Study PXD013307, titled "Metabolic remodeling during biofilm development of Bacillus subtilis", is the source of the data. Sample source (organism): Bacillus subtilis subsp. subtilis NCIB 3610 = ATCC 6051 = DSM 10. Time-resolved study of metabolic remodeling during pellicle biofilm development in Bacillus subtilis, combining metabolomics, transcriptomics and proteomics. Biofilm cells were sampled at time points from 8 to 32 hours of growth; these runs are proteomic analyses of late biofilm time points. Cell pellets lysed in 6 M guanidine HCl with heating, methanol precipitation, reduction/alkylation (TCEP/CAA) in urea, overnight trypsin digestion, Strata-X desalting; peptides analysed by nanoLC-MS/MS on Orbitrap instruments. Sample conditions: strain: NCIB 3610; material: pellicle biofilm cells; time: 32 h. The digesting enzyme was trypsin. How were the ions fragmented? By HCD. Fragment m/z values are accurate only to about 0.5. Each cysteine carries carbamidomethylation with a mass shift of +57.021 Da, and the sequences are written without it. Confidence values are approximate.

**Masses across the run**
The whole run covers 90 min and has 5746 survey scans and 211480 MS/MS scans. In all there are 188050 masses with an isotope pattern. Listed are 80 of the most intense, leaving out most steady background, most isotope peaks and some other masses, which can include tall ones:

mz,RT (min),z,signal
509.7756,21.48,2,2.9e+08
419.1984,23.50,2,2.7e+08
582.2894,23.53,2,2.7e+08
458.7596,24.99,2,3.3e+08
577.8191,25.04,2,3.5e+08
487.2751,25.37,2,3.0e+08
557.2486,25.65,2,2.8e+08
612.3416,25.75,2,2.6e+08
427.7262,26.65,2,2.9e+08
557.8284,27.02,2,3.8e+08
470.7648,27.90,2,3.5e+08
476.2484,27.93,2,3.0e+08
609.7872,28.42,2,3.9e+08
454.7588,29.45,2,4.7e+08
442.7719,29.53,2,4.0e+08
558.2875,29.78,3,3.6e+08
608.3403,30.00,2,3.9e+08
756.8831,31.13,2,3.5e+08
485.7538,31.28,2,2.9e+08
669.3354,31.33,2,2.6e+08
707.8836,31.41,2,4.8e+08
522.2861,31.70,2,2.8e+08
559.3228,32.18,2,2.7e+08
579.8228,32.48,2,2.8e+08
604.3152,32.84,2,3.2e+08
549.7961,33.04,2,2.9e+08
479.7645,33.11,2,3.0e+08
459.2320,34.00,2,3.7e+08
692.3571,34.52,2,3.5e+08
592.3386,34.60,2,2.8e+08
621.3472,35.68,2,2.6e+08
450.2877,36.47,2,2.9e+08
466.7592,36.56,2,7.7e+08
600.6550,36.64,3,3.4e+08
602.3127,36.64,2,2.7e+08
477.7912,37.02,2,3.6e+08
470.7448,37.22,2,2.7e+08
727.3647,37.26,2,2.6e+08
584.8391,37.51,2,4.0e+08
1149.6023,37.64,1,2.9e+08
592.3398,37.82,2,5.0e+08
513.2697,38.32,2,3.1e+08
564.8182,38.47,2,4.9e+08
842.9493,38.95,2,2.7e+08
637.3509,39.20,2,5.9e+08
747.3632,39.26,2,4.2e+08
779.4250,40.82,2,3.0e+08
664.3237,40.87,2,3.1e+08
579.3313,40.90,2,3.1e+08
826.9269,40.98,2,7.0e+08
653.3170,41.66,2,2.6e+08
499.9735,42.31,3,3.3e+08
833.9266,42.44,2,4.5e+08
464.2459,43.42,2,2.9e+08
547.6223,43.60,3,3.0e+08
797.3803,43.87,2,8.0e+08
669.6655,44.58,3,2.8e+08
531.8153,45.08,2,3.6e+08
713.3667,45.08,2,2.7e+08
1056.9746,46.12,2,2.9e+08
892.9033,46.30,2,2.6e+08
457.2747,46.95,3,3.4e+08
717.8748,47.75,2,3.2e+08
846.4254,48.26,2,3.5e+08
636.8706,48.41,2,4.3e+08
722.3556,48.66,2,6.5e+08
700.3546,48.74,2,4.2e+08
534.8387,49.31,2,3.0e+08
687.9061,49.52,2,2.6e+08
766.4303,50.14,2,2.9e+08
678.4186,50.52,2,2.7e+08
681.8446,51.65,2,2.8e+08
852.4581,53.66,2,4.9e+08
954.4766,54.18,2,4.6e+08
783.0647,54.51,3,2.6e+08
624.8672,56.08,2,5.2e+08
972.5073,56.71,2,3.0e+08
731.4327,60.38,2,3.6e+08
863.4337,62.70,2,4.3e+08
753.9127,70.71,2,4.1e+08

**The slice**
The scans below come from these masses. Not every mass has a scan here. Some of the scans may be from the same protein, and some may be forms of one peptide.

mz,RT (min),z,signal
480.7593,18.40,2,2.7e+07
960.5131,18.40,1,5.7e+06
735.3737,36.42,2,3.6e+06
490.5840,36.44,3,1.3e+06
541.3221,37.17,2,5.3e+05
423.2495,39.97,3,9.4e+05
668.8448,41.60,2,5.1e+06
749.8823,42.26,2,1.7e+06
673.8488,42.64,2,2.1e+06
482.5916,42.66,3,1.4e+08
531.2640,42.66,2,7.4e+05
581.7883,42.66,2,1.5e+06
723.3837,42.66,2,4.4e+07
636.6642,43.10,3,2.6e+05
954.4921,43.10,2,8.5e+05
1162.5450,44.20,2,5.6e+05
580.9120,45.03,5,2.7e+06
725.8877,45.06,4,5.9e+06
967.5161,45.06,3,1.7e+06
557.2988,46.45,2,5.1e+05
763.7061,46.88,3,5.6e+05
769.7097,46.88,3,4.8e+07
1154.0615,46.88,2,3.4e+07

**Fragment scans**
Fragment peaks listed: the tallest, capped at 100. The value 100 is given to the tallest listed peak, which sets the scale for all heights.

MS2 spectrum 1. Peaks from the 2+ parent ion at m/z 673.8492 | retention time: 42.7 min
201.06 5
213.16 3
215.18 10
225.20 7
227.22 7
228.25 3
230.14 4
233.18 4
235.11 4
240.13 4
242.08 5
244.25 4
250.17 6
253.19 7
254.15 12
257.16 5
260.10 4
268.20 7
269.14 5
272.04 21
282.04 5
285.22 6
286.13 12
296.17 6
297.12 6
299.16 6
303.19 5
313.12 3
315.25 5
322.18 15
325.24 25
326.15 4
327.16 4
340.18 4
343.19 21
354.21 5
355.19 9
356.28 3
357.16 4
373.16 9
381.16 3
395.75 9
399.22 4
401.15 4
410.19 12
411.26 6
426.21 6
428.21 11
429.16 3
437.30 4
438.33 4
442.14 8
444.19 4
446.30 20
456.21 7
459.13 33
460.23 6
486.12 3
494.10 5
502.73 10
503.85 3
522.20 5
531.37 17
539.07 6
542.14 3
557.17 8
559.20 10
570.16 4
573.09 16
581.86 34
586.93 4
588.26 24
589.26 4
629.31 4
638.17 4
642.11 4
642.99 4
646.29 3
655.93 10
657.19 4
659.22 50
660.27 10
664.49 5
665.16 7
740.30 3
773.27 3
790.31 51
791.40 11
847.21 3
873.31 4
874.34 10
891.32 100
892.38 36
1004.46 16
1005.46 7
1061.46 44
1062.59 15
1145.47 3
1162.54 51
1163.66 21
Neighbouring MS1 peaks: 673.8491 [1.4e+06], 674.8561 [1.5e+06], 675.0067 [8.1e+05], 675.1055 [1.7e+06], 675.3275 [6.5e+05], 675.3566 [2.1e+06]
Match: ALTGLTMAEHFR
Probability correct: 0.99
Other possibilities: nothing close
Peak annotations: [(268.20, "b3-H2O"), (286.13, "b3"), (315.25, "a4"), (322.18, "y2"), (325.24, "b4-H2O"), (343.19, "b4"), (395.75, "y6++"), (428.21, "a5"), (442.14, "y3-NH3"), (446.30, "y7++"), (456.21, "b5"), (459.13, "y3"), (460.23, "y3 isotope"), (502.73, "y8++"), (531.37, "y9++"), (557.17, "b6"), (581.86, "y10++"), (588.26, "y4"), (589.26, "y4 isotope"), (659.22, "y5"), (660.27, "y5 isotope"), (773.27, "y6-NH3"), (790.31, "y6"), (791.40, "y6 isotope"), (873.31, "y7-H2O"), (874.34, "y7-NH3"), (891.32, "y7"), (892.38, "y7 isotope"), (1004.46, "y8"), (1005.46, "y8 isotope"), (1061.46, "y9"), (1062.59, "y9 isotope"), (1145.47, "y10-NH3"), (1162.54, "y10"), (1163.66, "y10 isotope")]

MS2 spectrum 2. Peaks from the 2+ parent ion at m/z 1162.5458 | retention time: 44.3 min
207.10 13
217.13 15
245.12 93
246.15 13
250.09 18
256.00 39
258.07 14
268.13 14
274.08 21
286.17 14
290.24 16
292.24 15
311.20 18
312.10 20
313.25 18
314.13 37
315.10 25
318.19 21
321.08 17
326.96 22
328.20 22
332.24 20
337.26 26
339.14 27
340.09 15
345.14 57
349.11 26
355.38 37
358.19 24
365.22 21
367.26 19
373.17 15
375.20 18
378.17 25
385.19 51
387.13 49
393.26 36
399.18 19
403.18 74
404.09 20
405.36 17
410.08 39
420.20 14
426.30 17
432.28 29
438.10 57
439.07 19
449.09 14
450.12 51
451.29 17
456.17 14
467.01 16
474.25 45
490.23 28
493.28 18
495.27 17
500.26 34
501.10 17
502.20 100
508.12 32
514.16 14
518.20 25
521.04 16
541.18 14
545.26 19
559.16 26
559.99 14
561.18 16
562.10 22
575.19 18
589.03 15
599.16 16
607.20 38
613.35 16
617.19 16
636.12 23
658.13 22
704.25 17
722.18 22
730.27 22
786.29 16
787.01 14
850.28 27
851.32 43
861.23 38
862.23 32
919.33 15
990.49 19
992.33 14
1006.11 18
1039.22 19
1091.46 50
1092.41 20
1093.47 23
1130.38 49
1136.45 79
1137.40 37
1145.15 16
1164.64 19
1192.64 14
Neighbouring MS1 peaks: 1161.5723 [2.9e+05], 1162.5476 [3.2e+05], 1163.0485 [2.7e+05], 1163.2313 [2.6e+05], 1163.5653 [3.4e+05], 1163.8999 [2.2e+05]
Match: M[+15.9949]PSAVGYQ[+0.9840]PTLATEMGQLQER
Probability correct: 0.85
Other possibilities: M[+15.9949]PSAVGYQPTLATEMGQLQER as its M+1 isotope (0.10)
Peak annotations (top candidate): [(217.13, "a2"), (245.12, "b2"), (314.13, "b3-H2O"), (332.24, "b3"), (375.20, "a4"), (385.19, "b4-H2O"), (403.18, "b4"), (404.09, "b4 isotope"), (432.28, "y3"), (474.25, "a5"), (502.20, "b5"), (541.18, "b6-H2O"), (545.26, "y4"), (559.16, "b6"), (704.25, "b7-H2O"), (722.18, "b7"), (730.27, "y6"), (851.32, "b8"), (990.49, "y8"), (1091.46, "y9"), (1092.41, "y9 isotope")]

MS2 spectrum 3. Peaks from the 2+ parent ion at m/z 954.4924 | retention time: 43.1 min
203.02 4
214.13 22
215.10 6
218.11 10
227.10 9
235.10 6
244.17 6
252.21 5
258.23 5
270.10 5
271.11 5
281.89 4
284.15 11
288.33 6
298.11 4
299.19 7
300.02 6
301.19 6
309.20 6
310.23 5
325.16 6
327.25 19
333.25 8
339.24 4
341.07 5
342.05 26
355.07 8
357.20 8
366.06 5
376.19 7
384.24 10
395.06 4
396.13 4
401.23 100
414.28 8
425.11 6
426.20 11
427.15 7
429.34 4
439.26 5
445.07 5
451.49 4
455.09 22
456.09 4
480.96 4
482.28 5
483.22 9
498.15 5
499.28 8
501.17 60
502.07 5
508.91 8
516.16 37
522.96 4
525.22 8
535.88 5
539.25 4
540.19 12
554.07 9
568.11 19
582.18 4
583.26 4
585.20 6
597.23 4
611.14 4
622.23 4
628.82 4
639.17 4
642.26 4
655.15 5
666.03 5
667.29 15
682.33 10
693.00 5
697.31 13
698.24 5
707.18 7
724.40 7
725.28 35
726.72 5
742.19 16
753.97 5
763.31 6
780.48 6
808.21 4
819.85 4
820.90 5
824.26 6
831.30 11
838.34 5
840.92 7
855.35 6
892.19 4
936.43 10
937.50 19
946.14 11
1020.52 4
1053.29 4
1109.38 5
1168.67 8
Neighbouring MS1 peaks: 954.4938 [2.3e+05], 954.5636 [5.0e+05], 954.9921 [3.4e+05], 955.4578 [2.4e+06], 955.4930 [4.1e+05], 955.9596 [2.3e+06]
Match: NVLGENIDLNEPVPADAK
Probability correct: 0.98
Other possibilities: nothing close
Peak annotations: [(214.13, "b2"), (218.11, "y2"), (299.19, "a3"), (309.20, "b3-H2O"), (327.25, "b3"), (333.25, "y3"), (384.24, "b4"), (483.22, "y5-H2O"), (501.17, "y5"), (502.07, "y5 isotope"), (697.31, "y7"), (698.24, "y7 isotope"), (838.34, "b8-NH3"), (855.35, "b8"), (1168.67, "y11")]

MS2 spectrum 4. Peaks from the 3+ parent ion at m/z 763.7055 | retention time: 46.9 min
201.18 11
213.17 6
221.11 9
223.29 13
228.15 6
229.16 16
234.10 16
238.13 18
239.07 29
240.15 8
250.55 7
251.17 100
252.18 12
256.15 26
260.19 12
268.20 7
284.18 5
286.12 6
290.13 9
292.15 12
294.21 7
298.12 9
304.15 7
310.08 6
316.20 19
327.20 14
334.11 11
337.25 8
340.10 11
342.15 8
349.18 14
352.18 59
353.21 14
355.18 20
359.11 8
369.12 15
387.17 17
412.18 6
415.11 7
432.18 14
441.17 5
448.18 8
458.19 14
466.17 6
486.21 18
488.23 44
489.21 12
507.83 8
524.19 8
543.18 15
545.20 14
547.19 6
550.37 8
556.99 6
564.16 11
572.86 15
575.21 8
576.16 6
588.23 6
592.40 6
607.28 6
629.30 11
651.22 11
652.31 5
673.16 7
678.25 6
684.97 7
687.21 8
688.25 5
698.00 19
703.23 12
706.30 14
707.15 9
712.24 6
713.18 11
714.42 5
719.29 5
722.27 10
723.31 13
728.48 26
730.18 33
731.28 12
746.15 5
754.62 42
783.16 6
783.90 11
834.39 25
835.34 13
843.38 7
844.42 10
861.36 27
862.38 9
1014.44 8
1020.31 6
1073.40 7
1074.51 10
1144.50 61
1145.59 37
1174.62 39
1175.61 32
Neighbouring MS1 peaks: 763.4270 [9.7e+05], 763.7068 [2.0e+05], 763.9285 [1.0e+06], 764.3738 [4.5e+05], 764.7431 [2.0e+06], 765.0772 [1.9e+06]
Against scan 2, this peptide measures about 34.98 Da lighter. Shared peaks include that scan's y3, y4 and y6.
Match: MPSAVGYQPTLAT[-18.0106]EMGQLQER
Probability correct: 0.55
Other possibilities: MPSAVGYQPTLATE[-18.0106]MGQLQER (0.25); MPSAVGYQPT[-18.0106]LATEMGQLQER (0.05)
These differ only in where the modification sits.
Peak annotations (top candidate): [(201.18, "a2"), (229.16, "b2"), (286.12, "y2-H2O"), (298.12, "b3-H2O"), (304.15, "y2"), (316.20, "b3"), (337.25, "y5++"), (369.12, "b4-H2O"), (387.17, "b4"), (432.18, "y3"), (458.19, "a5"), (486.21, "b5"), (507.83, "b10-H2O++"), (543.18, "b6"), (545.20, "y4"), (572.86, "y10++"), (629.30, "y11++"), (706.30, "b7"), (728.48, "y13++"), (730.18, "y6"), (731.28, "y6 isotope"), (834.39, "b8"), (835.34, "b8 isotope"), (843.38, "y7-H2O"), (844.42, "y7-NH3"), (861.36, "y7"), (862.38, "y7 isotope"), (1014.44, "b10-H2O"), (1073.40, "y9"), (1144.50, "y10")]

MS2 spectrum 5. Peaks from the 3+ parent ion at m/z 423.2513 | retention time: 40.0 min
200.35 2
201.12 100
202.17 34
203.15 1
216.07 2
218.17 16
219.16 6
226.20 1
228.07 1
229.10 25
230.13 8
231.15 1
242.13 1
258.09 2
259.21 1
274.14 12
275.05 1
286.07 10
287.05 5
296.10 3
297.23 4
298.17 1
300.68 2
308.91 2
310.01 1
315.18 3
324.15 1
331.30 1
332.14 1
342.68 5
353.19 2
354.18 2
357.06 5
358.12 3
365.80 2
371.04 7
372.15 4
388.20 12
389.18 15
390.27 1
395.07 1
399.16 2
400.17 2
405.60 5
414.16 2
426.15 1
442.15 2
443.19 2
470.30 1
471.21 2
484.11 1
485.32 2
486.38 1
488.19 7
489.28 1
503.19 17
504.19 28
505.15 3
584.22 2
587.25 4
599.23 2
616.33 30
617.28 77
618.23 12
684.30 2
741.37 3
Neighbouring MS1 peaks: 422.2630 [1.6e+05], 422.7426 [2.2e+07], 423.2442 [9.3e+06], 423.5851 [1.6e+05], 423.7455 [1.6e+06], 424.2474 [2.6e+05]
Match: VSQVLGPVVDVR
Probability correct: 0.90
Other possibilities: nothing close
Peak annotations: [(274.14, "y2"), (315.18, "b3"), (342.68, "y6++"), (389.18, "y3"), (390.27, "y3 isotope"), (414.16, "b4"), (488.19, "y4"), (489.28, "y4 isotope"), (584.22, "b6"), (587.25, "y5"), (684.30, "y6"), (741.37, "y7")]

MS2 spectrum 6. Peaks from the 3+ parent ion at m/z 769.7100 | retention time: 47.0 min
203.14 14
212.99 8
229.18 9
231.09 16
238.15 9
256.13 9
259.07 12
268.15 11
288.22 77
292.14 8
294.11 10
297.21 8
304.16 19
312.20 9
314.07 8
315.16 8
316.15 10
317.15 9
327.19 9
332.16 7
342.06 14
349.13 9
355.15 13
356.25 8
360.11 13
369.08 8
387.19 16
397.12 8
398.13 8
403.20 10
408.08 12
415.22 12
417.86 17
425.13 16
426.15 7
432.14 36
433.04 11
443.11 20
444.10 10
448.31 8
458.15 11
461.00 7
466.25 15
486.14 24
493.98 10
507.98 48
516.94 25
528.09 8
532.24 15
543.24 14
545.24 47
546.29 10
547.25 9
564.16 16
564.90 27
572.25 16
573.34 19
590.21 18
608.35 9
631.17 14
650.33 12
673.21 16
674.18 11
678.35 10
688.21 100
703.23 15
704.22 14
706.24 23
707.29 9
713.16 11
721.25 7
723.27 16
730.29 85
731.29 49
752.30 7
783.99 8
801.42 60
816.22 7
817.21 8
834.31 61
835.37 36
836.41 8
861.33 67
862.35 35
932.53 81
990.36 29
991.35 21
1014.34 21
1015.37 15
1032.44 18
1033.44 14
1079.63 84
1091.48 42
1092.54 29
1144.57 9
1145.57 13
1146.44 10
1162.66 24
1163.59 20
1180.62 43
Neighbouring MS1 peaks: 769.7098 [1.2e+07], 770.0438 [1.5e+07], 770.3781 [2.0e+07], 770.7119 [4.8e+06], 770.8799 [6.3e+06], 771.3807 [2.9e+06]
Compared with scan 2, the neutral mass is about 16.97 Da lighter. Recurring here: that scan's y3, y4, y6, y8 and y9. Shifted by that mass: scan 2's b8 to 834.31.
Match: MPSAVGYQPTLATEMGQLQER
Probability correct: 0.99
Other possibilities: nothing close
Peak annotations: [(304.16, "y2"), (316.15, "b3"), (369.08, "b4-H2O"), (387.19, "b4"), (432.14, "y3"), (433.04, "y3 isotope"), (458.15, "a5"), (486.14, "b5"), (516.94, "b10++"), (543.24, "b6"), (545.24, "y4"), (546.29, "y4 isotope"), (673.21, "y5"), (688.21, "b7-H2O"), (706.24, "b7"), (707.29, "b7 isotope"), (730.29, "y6"), (731.29, "y6 isotope"), (801.42, "y14++"), (816.22, "b8-H2O"), (834.31, "b8"), (835.37, "b8 isotope"), (861.33, "y7"), (862.35, "y7 isotope"), (990.36, "y8"), (991.35, "y8 isotope"), (1032.44, "b10"), (1033.44, "b10 isotope"), (1091.48, "y9"), (1092.54, "y9 isotope"), (1145.57, "b11"), (1146.44, "b11 isotope")]

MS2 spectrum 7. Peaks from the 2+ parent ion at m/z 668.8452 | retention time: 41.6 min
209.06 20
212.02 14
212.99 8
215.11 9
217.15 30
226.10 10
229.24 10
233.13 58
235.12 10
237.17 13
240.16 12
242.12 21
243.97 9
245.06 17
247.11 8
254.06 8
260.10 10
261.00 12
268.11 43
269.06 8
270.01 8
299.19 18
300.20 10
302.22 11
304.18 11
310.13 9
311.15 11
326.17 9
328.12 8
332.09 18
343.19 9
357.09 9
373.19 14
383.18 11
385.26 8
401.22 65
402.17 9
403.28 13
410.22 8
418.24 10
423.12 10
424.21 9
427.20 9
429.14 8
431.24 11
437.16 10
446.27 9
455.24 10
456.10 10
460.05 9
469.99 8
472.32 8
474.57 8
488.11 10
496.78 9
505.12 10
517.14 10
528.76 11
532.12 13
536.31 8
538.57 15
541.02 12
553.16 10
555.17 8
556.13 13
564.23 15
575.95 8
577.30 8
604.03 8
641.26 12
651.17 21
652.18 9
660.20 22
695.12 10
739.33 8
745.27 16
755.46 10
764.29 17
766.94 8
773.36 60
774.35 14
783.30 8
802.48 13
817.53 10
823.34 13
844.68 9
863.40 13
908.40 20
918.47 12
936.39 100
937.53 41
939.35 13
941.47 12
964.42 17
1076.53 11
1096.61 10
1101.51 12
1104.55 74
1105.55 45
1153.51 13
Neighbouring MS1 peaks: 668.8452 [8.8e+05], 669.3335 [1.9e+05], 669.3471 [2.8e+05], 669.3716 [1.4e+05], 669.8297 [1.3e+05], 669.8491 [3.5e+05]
Match: KLTEMGIYPAVD
Probability correct: 0.99
Other possibilities: nothing close
Peak annotations: [(215.11, "y2-H2O"), (233.13, "y2"), (242.12, "b2"), (304.18, "y3"), (326.17, "b3-NH3"), (343.19, "b3"), (383.18, "y4-H2O"), (401.22, "y4"), (402.17, "y4 isotope"), (455.24, "b4-NH3"), (472.32, "b4"), (564.23, "y5"), (773.36, "b7"), (774.35, "b7 isotope"), (918.47, "b8-H2O"), (936.39, "b8"), (937.53, "b8 isotope"), (1104.55, "b10"), (1105.55, "b10 isotope")]

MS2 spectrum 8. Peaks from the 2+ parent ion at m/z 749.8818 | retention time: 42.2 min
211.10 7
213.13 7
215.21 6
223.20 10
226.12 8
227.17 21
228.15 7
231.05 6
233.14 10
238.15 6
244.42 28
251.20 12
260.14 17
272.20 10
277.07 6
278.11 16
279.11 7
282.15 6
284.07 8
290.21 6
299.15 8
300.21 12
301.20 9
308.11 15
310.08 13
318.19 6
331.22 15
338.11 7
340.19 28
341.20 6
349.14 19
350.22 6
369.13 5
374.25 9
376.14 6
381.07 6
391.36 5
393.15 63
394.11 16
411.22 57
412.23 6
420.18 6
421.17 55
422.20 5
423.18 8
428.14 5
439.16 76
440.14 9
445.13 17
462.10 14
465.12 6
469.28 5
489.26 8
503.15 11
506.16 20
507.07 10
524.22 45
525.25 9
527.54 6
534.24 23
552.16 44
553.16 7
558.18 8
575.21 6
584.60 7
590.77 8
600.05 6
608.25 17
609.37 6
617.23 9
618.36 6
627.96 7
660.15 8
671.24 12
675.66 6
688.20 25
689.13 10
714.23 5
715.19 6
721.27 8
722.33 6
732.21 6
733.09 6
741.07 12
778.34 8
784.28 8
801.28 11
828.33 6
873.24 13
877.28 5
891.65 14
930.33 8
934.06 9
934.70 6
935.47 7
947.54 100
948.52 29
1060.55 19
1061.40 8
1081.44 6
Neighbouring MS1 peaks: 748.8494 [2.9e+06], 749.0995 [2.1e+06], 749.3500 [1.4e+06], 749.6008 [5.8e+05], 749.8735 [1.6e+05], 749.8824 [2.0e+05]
Match: EDGHLPEIYNAIK
Probability correct: 0.99
Other possibilities: nothing close
Peak annotations: [(260.14, "y2"), (284.07, "b3-H2O"), (331.22, "y3"), (421.17, "b4-H2O"), (422.20, "b4-H2O isotope"), (439.16, "b4"), (440.14, "b4 isotope"), (445.13, "y4"), (524.22, "a5"), (534.24, "b5-H2O"), (552.16, "b5"), (553.16, "b5 isotope"), (608.25, "y5"), (609.37, "y5 isotope"), (741.07, "precursor-H2O++"), (778.34, "b7"), (947.54, "y8"), (948.52, "y8 isotope"), (1060.55, "y9"), (1061.40, "y9 isotope")]

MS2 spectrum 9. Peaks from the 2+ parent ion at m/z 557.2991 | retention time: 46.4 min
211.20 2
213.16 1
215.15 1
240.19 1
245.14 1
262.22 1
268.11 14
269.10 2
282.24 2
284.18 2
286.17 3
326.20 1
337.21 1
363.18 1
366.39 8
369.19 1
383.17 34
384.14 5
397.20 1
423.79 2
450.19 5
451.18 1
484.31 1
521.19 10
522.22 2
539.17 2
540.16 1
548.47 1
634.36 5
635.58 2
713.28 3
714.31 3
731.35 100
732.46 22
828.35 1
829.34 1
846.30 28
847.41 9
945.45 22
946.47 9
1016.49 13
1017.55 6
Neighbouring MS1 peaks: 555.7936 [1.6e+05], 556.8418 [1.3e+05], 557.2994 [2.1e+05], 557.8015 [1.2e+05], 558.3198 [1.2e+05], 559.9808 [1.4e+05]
Match: PAVDPLASTSR
Probability correct: 0.99
Other possibilities: nothing close
Peak annotations: [(268.11, "b3"), (363.18, "y3"), (366.39, "y7++"), (383.17, "b4"), (384.14, "b4 isotope"), (450.19, "y4"), (451.18, "y4 isotope"), (521.19, "y5"), (522.22, "y5 isotope"), (634.36, "y6"), (713.28, "y7-H2O"), (731.35, "y7"), (732.46, "y7 isotope"), (846.30, "y8"), (847.41, "y8 isotope"), (945.45, "y9"), (946.47, "y9 isotope"), (1016.49, "y10"), (1017.55, "y10 isotope")]

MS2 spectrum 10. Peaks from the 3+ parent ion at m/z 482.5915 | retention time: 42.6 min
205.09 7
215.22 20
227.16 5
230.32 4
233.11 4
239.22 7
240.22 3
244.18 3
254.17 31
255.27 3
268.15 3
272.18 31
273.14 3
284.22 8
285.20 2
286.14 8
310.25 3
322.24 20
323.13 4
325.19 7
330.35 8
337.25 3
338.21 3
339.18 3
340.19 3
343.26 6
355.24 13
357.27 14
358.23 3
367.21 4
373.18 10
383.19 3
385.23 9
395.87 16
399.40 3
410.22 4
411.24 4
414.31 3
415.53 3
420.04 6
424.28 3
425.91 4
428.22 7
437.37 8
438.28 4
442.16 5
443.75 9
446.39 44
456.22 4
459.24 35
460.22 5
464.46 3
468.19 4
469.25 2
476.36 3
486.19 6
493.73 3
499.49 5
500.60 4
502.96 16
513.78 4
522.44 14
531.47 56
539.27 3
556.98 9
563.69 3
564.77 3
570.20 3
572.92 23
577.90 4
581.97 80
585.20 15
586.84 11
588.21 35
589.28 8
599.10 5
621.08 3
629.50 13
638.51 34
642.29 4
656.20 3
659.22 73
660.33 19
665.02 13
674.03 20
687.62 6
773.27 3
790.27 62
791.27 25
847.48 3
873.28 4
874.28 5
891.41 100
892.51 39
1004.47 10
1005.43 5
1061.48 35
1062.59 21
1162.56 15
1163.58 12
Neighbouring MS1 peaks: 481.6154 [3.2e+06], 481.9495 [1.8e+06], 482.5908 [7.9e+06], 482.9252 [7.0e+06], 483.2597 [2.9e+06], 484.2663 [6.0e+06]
Compared with scan 1, the neutral mass is about 99.07 Da heavier. The two peak together, so the shorter may have broken off the longer in the ion source. Shared peaks include that scan's y7, y7++, y8, y8++, y9, y9++, y10 and y10++. Moved by the same mass: scan 1's b3 to 385.23 (b4 here).
Match: VALTGLTMAEHFR
Probability correct: 0.99
Other possibilities: nothing close
Peak annotations: [(284.22, "b3"), (322.24, "y2"), (357.27, "a4"), (367.21, "b4-H2O"), (385.23, "b4"), (395.87, "y6++"), (424.28, "b5-H2O"), (437.37, "y7-H2O++"), (446.39, "y7++"), (459.24, "y3"), (460.22, "y3 isotope"), (502.96, "y8++"), (522.44, "y9-H2O++"), (531.47, "y9++"), (572.92, "y10-H2O++"), (581.97, "y10++"), (588.21, "y4"), (589.28, "y4 isotope"), (629.50, "y11-H2O++"), (638.51, "y11++"), (642.29, "y5-NH3"), (659.22, "y5"), (660.33, "y5 isotope"), (665.02, "y12-H2O++"), (674.03, "y12++"), (790.27, "y6"), (791.27, "y6 isotope"), (891.41, "y7"), (892.51, "y7 isotope"), (1004.47, "y8"), (1005.43, "y8 isotope"), (1061.48, "y9"), (1062.59, "y9 isotope"), (1162.56, "y10"), (1163.58, "y10 isotope")]

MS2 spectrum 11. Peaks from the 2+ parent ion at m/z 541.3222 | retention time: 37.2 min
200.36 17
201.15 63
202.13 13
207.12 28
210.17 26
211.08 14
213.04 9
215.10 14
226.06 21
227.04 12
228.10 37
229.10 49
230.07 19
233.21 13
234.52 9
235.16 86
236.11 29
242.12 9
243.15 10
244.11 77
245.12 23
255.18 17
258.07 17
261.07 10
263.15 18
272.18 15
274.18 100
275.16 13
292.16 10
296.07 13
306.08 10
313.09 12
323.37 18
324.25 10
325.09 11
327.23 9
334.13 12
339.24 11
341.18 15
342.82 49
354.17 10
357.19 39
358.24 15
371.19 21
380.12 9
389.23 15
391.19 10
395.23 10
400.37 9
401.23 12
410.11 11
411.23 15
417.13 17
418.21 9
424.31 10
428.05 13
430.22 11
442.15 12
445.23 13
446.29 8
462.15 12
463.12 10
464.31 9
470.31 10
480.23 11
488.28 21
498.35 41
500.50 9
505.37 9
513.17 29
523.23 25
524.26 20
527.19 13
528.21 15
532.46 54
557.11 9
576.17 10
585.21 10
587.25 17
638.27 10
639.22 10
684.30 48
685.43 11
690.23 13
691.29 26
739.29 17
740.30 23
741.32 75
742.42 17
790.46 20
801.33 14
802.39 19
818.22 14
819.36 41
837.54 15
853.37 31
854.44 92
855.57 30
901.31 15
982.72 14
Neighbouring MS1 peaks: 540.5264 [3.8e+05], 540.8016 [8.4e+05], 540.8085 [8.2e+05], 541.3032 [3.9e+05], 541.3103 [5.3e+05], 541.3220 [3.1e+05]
Compared with scan 5, this peptide measures about 186.10 Da lighter. The peaks in common include scan 5's y2, y3, y4, y5, y6, y6++ and y7. Shifted by that mass: that scan's b4 to 228.10 (b2 here).
Match: QVLGPVVDVR
Probability correct: 0.99
Other possibilities: nothing close
Peak annotations: [(210.17, "b2-H2O"), (228.10, "b2"), (274.18, "y2"), (313.09, "a3"), (341.18, "b3"), (342.82, "y6++"), (371.19, "y3-H2O or y7++"), (380.12, "b4-H2O"), (389.23, "y3"), (488.28, "y4"), (532.46, "precursor-H2O++"), (587.25, "y5"), (684.30, "y6"), (685.43, "y6 isotope"), (741.32, "y7"), (742.42, "y7 isotope"), (854.44, "y8"), (855.57, "y8 isotope")]

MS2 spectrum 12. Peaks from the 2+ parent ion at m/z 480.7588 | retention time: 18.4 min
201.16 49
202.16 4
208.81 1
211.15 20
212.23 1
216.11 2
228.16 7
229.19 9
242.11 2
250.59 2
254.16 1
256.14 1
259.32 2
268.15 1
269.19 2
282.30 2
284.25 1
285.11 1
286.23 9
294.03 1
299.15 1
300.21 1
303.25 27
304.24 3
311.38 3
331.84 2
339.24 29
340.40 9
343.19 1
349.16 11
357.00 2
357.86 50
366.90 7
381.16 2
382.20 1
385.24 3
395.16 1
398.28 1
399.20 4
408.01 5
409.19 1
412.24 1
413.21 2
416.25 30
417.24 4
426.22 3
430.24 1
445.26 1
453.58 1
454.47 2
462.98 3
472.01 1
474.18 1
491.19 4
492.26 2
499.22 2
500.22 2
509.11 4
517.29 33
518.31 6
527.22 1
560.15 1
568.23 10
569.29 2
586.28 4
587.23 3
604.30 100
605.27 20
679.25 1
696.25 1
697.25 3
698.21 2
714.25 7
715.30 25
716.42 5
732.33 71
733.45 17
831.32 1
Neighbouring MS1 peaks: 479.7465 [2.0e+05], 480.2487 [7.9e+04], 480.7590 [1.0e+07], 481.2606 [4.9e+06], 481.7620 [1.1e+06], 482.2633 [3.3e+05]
Match: EVQSTLQR
Probability correct: 0.95
Other possibilities: nothing close
Peak annotations: [(201.16, "a2"), (211.15, "b2-H2O"), (229.19, "b2"), (259.32, "y4++"), (286.23, "y2-NH3"), (303.25, "y2"), (339.24, "b3-H2O"), (357.86, "y6-H2O++"), (399.20, "y3-NH3"), (416.25, "y3"), (417.24, "y3 isotope"), (426.22, "b4-H2O"), (500.22, "y4-NH3"), (517.29, "y4"), (518.31, "y4 isotope"), (586.28, "y5-H2O"), (604.30, "y5"), (605.27, "y5 isotope"), (715.30, "y6-NH3"), (716.42, "y6-NH3 isotope"), (732.33, "y6"), (733.45, "y6 isotope")]

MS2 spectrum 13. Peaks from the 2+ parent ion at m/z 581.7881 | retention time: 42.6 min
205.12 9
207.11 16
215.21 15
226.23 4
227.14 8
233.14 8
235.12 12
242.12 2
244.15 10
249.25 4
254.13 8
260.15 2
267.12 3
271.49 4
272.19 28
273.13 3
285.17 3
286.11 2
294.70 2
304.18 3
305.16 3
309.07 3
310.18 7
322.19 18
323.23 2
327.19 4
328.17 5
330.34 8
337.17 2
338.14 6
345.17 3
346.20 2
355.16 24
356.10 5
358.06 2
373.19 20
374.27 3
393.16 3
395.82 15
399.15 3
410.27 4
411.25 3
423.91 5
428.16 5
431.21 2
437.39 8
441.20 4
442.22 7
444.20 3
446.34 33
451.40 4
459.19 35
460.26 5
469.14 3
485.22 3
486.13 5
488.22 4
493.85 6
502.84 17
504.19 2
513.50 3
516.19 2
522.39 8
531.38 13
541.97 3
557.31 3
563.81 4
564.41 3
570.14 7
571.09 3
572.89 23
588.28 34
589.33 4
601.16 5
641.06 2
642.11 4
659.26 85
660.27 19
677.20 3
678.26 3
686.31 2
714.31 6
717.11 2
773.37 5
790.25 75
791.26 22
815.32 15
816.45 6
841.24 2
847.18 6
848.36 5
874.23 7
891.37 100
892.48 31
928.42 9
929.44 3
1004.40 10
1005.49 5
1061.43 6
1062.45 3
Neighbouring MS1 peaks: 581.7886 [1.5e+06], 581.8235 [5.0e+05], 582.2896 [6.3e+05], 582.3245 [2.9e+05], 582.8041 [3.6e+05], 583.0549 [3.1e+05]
Against scan 1, this peptide measures about 184.12 Da lighter. The two peak together, so the shorter may have broken off the longer in the ion source. The peaks in common include scan 1's y6, y6++, y7, y7++, y8, y8++, y9 and y9++. Moved by the same mass: scan 1's b5 to 272.19 (b3 here), b6 to 373.19 (b4 here).
Match: TGLTMAEHFR
Probability correct: 0.99
Other possibilities: nothing close
Peak annotations: [(244.15, "a3"), (254.13, "b3-H2O"), (272.19, "b3"), (304.18, "y2-H2O"), (322.19, "y2"), (330.34, "y5++"), (345.17, "a4"), (355.16, "b4-H2O"), (356.10, "b4-H2O isotope"), (373.19, "b4"), (374.27, "b4 isotope"), (395.82, "y6++"), (437.39, "y7-H2O++"), (441.20, "y3-H2O"), (442.22, "y3-NH3"), (446.34, "y7++"), (459.19, "y3"), (460.26, "y3 isotope"), (502.84, "y8++"), (504.19, "b5"), (531.38, "y9++"), (557.31, "b6-H2O"), (572.89, "precursor-H2O++"), (588.28, "y4"), (589.33, "y4 isotope"), (659.26, "y5"), (660.27, "y5 isotope"), (686.31, "b7-H2O"), (790.25, "y6"), (791.26, "y6 isotope"), (891.37, "y7"), (892.48, "y7 isotope"), (1004.40, "y8"), (1005.49, "y8 isotope"), (1061.43, "y9"), (1062.45, "y9 isotope")]

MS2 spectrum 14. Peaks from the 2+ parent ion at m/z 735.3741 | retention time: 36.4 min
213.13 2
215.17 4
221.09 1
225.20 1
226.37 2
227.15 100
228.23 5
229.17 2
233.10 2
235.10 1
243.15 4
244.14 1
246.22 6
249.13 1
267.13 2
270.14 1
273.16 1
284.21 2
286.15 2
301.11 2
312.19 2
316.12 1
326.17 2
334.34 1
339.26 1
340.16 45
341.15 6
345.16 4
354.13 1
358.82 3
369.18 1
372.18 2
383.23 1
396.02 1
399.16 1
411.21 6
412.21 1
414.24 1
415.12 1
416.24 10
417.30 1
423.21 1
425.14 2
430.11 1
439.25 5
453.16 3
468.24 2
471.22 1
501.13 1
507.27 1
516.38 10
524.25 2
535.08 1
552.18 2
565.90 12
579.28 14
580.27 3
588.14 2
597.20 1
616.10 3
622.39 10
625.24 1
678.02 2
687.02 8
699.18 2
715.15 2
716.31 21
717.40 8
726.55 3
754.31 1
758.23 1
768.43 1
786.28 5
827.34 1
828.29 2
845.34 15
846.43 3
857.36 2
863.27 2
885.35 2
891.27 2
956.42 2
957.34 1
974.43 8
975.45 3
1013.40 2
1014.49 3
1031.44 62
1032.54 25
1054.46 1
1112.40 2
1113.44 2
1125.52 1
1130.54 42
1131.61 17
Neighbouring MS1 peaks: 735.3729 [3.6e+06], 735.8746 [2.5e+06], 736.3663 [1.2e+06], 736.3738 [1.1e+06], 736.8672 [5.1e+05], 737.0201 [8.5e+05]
Match: PEIVGEEHYAVAR
Probability correct: 0.99
Other possibilities: nothing close
Peak annotations: [(227.15, "b2"), (246.22, "y2"), (312.19, "a3"), (340.16, "b3"), (345.16, "y3"), (358.82, "y6++"), (411.21, "a4"), (416.24, "y4"), (417.30, "y4 isotope"), (439.25, "b4"), (516.38, "y9++"), (565.90, "y10++"), (579.28, "y5"), (580.27, "y5 isotope"), (622.39, "y11++"), (687.02, "y12++"), (716.31, "y6"), (717.40, "y6 isotope"), (845.34, "y7"), (846.43, "y7 isotope"), (974.43, "y8"), (975.45, "y8 isotope"), (1013.40, "y9-H2O"), (1014.49, "y9-NH3"), (1031.44, "y9"), (1032.54, "y9 isotope"), (1130.54, "y10"), (1131.61, "y10 isotope")]

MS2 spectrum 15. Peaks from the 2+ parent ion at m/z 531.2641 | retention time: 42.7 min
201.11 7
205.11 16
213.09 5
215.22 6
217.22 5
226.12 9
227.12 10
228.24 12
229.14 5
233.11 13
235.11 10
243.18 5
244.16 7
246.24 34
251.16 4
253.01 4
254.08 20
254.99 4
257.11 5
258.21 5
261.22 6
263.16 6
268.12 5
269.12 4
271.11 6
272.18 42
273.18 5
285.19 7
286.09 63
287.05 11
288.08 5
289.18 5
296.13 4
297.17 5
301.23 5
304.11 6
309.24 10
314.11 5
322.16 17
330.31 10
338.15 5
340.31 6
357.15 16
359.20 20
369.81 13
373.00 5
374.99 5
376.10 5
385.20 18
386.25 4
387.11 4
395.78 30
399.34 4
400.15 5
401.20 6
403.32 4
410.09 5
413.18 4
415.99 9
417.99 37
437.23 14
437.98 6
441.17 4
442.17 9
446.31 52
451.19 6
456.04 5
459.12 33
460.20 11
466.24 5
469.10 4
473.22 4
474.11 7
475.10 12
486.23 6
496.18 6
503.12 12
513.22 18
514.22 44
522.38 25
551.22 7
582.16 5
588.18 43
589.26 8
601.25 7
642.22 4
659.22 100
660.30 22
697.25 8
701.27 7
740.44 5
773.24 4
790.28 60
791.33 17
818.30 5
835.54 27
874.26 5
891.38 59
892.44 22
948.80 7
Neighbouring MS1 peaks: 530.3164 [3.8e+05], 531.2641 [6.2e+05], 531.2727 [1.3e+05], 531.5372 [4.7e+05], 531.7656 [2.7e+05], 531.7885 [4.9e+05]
Compared with scan 13, this peptide measures about 101.05 Da lighter. The two peak together, so the shorter may have broken off the longer in the ion source. Shared peaks include scan 13's y3, y4, y5, y5++, y6, y6++, y7 and y7++. Shifted by that mass: scan 13's b4 to 272.18 (b3 here).
Match: GLTMAEHFR
Probability correct: 0.99
Other possibilities: nothing close
Peak annotations: [(244.16, "a3"), (254.08, "b3-H2O"), (272.18, "b3"), (304.11, "y2-H2O"), (322.16, "y2"), (330.31, "y5++"), (385.20, "b4-H2O"), (386.25, "b4-H2O isotope"), (395.78, "y6++"), (441.17, "y3-H2O"), (442.17, "y3-NH3"), (446.31, "y7++"), (459.12, "y3"), (460.20, "y3 isotope"), (474.11, "b5"), (522.38, "precursor-H2O++"), (588.18, "y4"), (589.26, "y4 isotope"), (642.22, "y5-NH3"), (659.22, "y5"), (660.30, "y5 isotope"), (773.24, "y6-NH3"), (790.28, "y6"), (791.33, "y6 isotope"), (891.38, "y7"), (892.44, "y7 isotope")]

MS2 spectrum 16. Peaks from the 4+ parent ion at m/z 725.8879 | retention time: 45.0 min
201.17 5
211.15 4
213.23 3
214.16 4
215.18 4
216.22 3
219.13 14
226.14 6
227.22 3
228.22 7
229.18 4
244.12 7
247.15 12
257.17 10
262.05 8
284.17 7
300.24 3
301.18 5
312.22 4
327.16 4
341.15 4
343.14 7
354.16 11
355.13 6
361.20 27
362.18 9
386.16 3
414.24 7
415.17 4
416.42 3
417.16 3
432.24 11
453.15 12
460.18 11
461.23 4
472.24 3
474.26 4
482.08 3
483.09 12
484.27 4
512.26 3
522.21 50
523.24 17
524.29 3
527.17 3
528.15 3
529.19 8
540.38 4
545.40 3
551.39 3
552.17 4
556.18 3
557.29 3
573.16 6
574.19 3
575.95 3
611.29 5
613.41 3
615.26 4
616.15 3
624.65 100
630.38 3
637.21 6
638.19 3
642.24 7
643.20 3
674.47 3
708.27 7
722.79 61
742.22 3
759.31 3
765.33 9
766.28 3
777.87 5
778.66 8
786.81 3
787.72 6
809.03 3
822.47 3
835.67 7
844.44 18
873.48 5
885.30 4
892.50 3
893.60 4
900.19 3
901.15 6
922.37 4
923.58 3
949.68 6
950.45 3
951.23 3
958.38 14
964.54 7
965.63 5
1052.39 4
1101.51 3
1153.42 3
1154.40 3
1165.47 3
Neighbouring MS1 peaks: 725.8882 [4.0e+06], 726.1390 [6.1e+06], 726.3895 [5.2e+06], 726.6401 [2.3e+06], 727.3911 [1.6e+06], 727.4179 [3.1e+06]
Match: VFNVLGENIDLNEPVPADAKKDPIHR
Probability correct: 0.99
Other possibilities: nothing close
Peak annotations: [(219.13, "a2"), (247.15, "b2"), (262.05, "y4++"), (312.22, "y2"), (361.20, "b3"), (362.18, "b3 isotope"), (432.24, "a4"), (460.18, "b4"), (461.23, "b4 isotope"), (483.09, "y8++"), (522.21, "y4"), (523.24, "y4 isotope"), (624.65, "y11++"), (630.38, "b6"), (637.21, "y5"), (638.19, "y5 isotope"), (722.79, "y13++"), (759.31, "b7"), (765.33, "y6"), (766.28, "y6 isotope"), (844.44, "y15++"), (873.48, "b8"), (893.60, "y7"), (958.38, "y17++ or a9"), (964.54, "y8"), (965.63, "y8 isotope"), (1101.51, "b10")]

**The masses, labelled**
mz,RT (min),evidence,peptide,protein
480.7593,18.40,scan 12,EVQSTLQR,atpD
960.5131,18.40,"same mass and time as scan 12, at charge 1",EVQSTLQR,atpD
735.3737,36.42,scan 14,PEIVGEEHYAVAR,atpD
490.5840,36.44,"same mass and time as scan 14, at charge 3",PEIVGEEHYAVAR,atpD
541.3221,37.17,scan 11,QVLGPVVDVR,atpD
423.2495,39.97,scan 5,VSQVLGPVVDVR,atpD
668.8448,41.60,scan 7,KLTEMGIYPAVD,atpD
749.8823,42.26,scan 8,EDGHLPEIYNAIK,atpD
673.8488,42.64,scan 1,ALTGLTMAEHFR,atpD
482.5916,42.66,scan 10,VALTGLTMAEHFR,atpD
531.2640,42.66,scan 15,GLTMAEHFR,atpD
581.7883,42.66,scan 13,TGLTMAEHFR,atpD
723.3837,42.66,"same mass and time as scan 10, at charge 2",VALTGLTMAEHFR,atpD
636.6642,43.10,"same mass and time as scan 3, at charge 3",NVLGENIDLNEPVPADAK,atpD
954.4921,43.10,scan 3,NVLGENIDLNEPVPADAK,atpD
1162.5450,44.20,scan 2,M[+15.9949]PSAVGYQ[+0.9840]PTLATEMGQLQER (modification uncertain),atpD
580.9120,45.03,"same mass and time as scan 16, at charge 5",VFNVLGENIDLNEPVPADAKKDPIHR,atpD
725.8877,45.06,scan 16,VFNVLGENIDLNEPVPADAKKDPIHR,atpD
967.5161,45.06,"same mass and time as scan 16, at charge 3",VFNVLGENIDLNEPVPADAKKDPIHR,atpD
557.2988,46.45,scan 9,PAVDPLASTSR,atpD
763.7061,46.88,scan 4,MPSAVGYQPTLAT[-18.0106]EMGQLQER (site uncertain),atpD
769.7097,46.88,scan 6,MPSAVGYQPTLATEMGQLQER,atpD
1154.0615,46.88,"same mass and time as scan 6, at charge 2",MPSAVGYQPTLATEMGQLQER,atpD

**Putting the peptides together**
- Scans 1, 2, 3, 4, 5, 6, 7, 8, 9, 10, 11, 12, 13, 14, 15 and 16: 14 peptides of ATP synthase subunit beta (atpD, P37809). These scans cover residues 6-17, 19-31, 95-120, 228-240, 271-291, 334-352 and 356-376 of its 473 residues.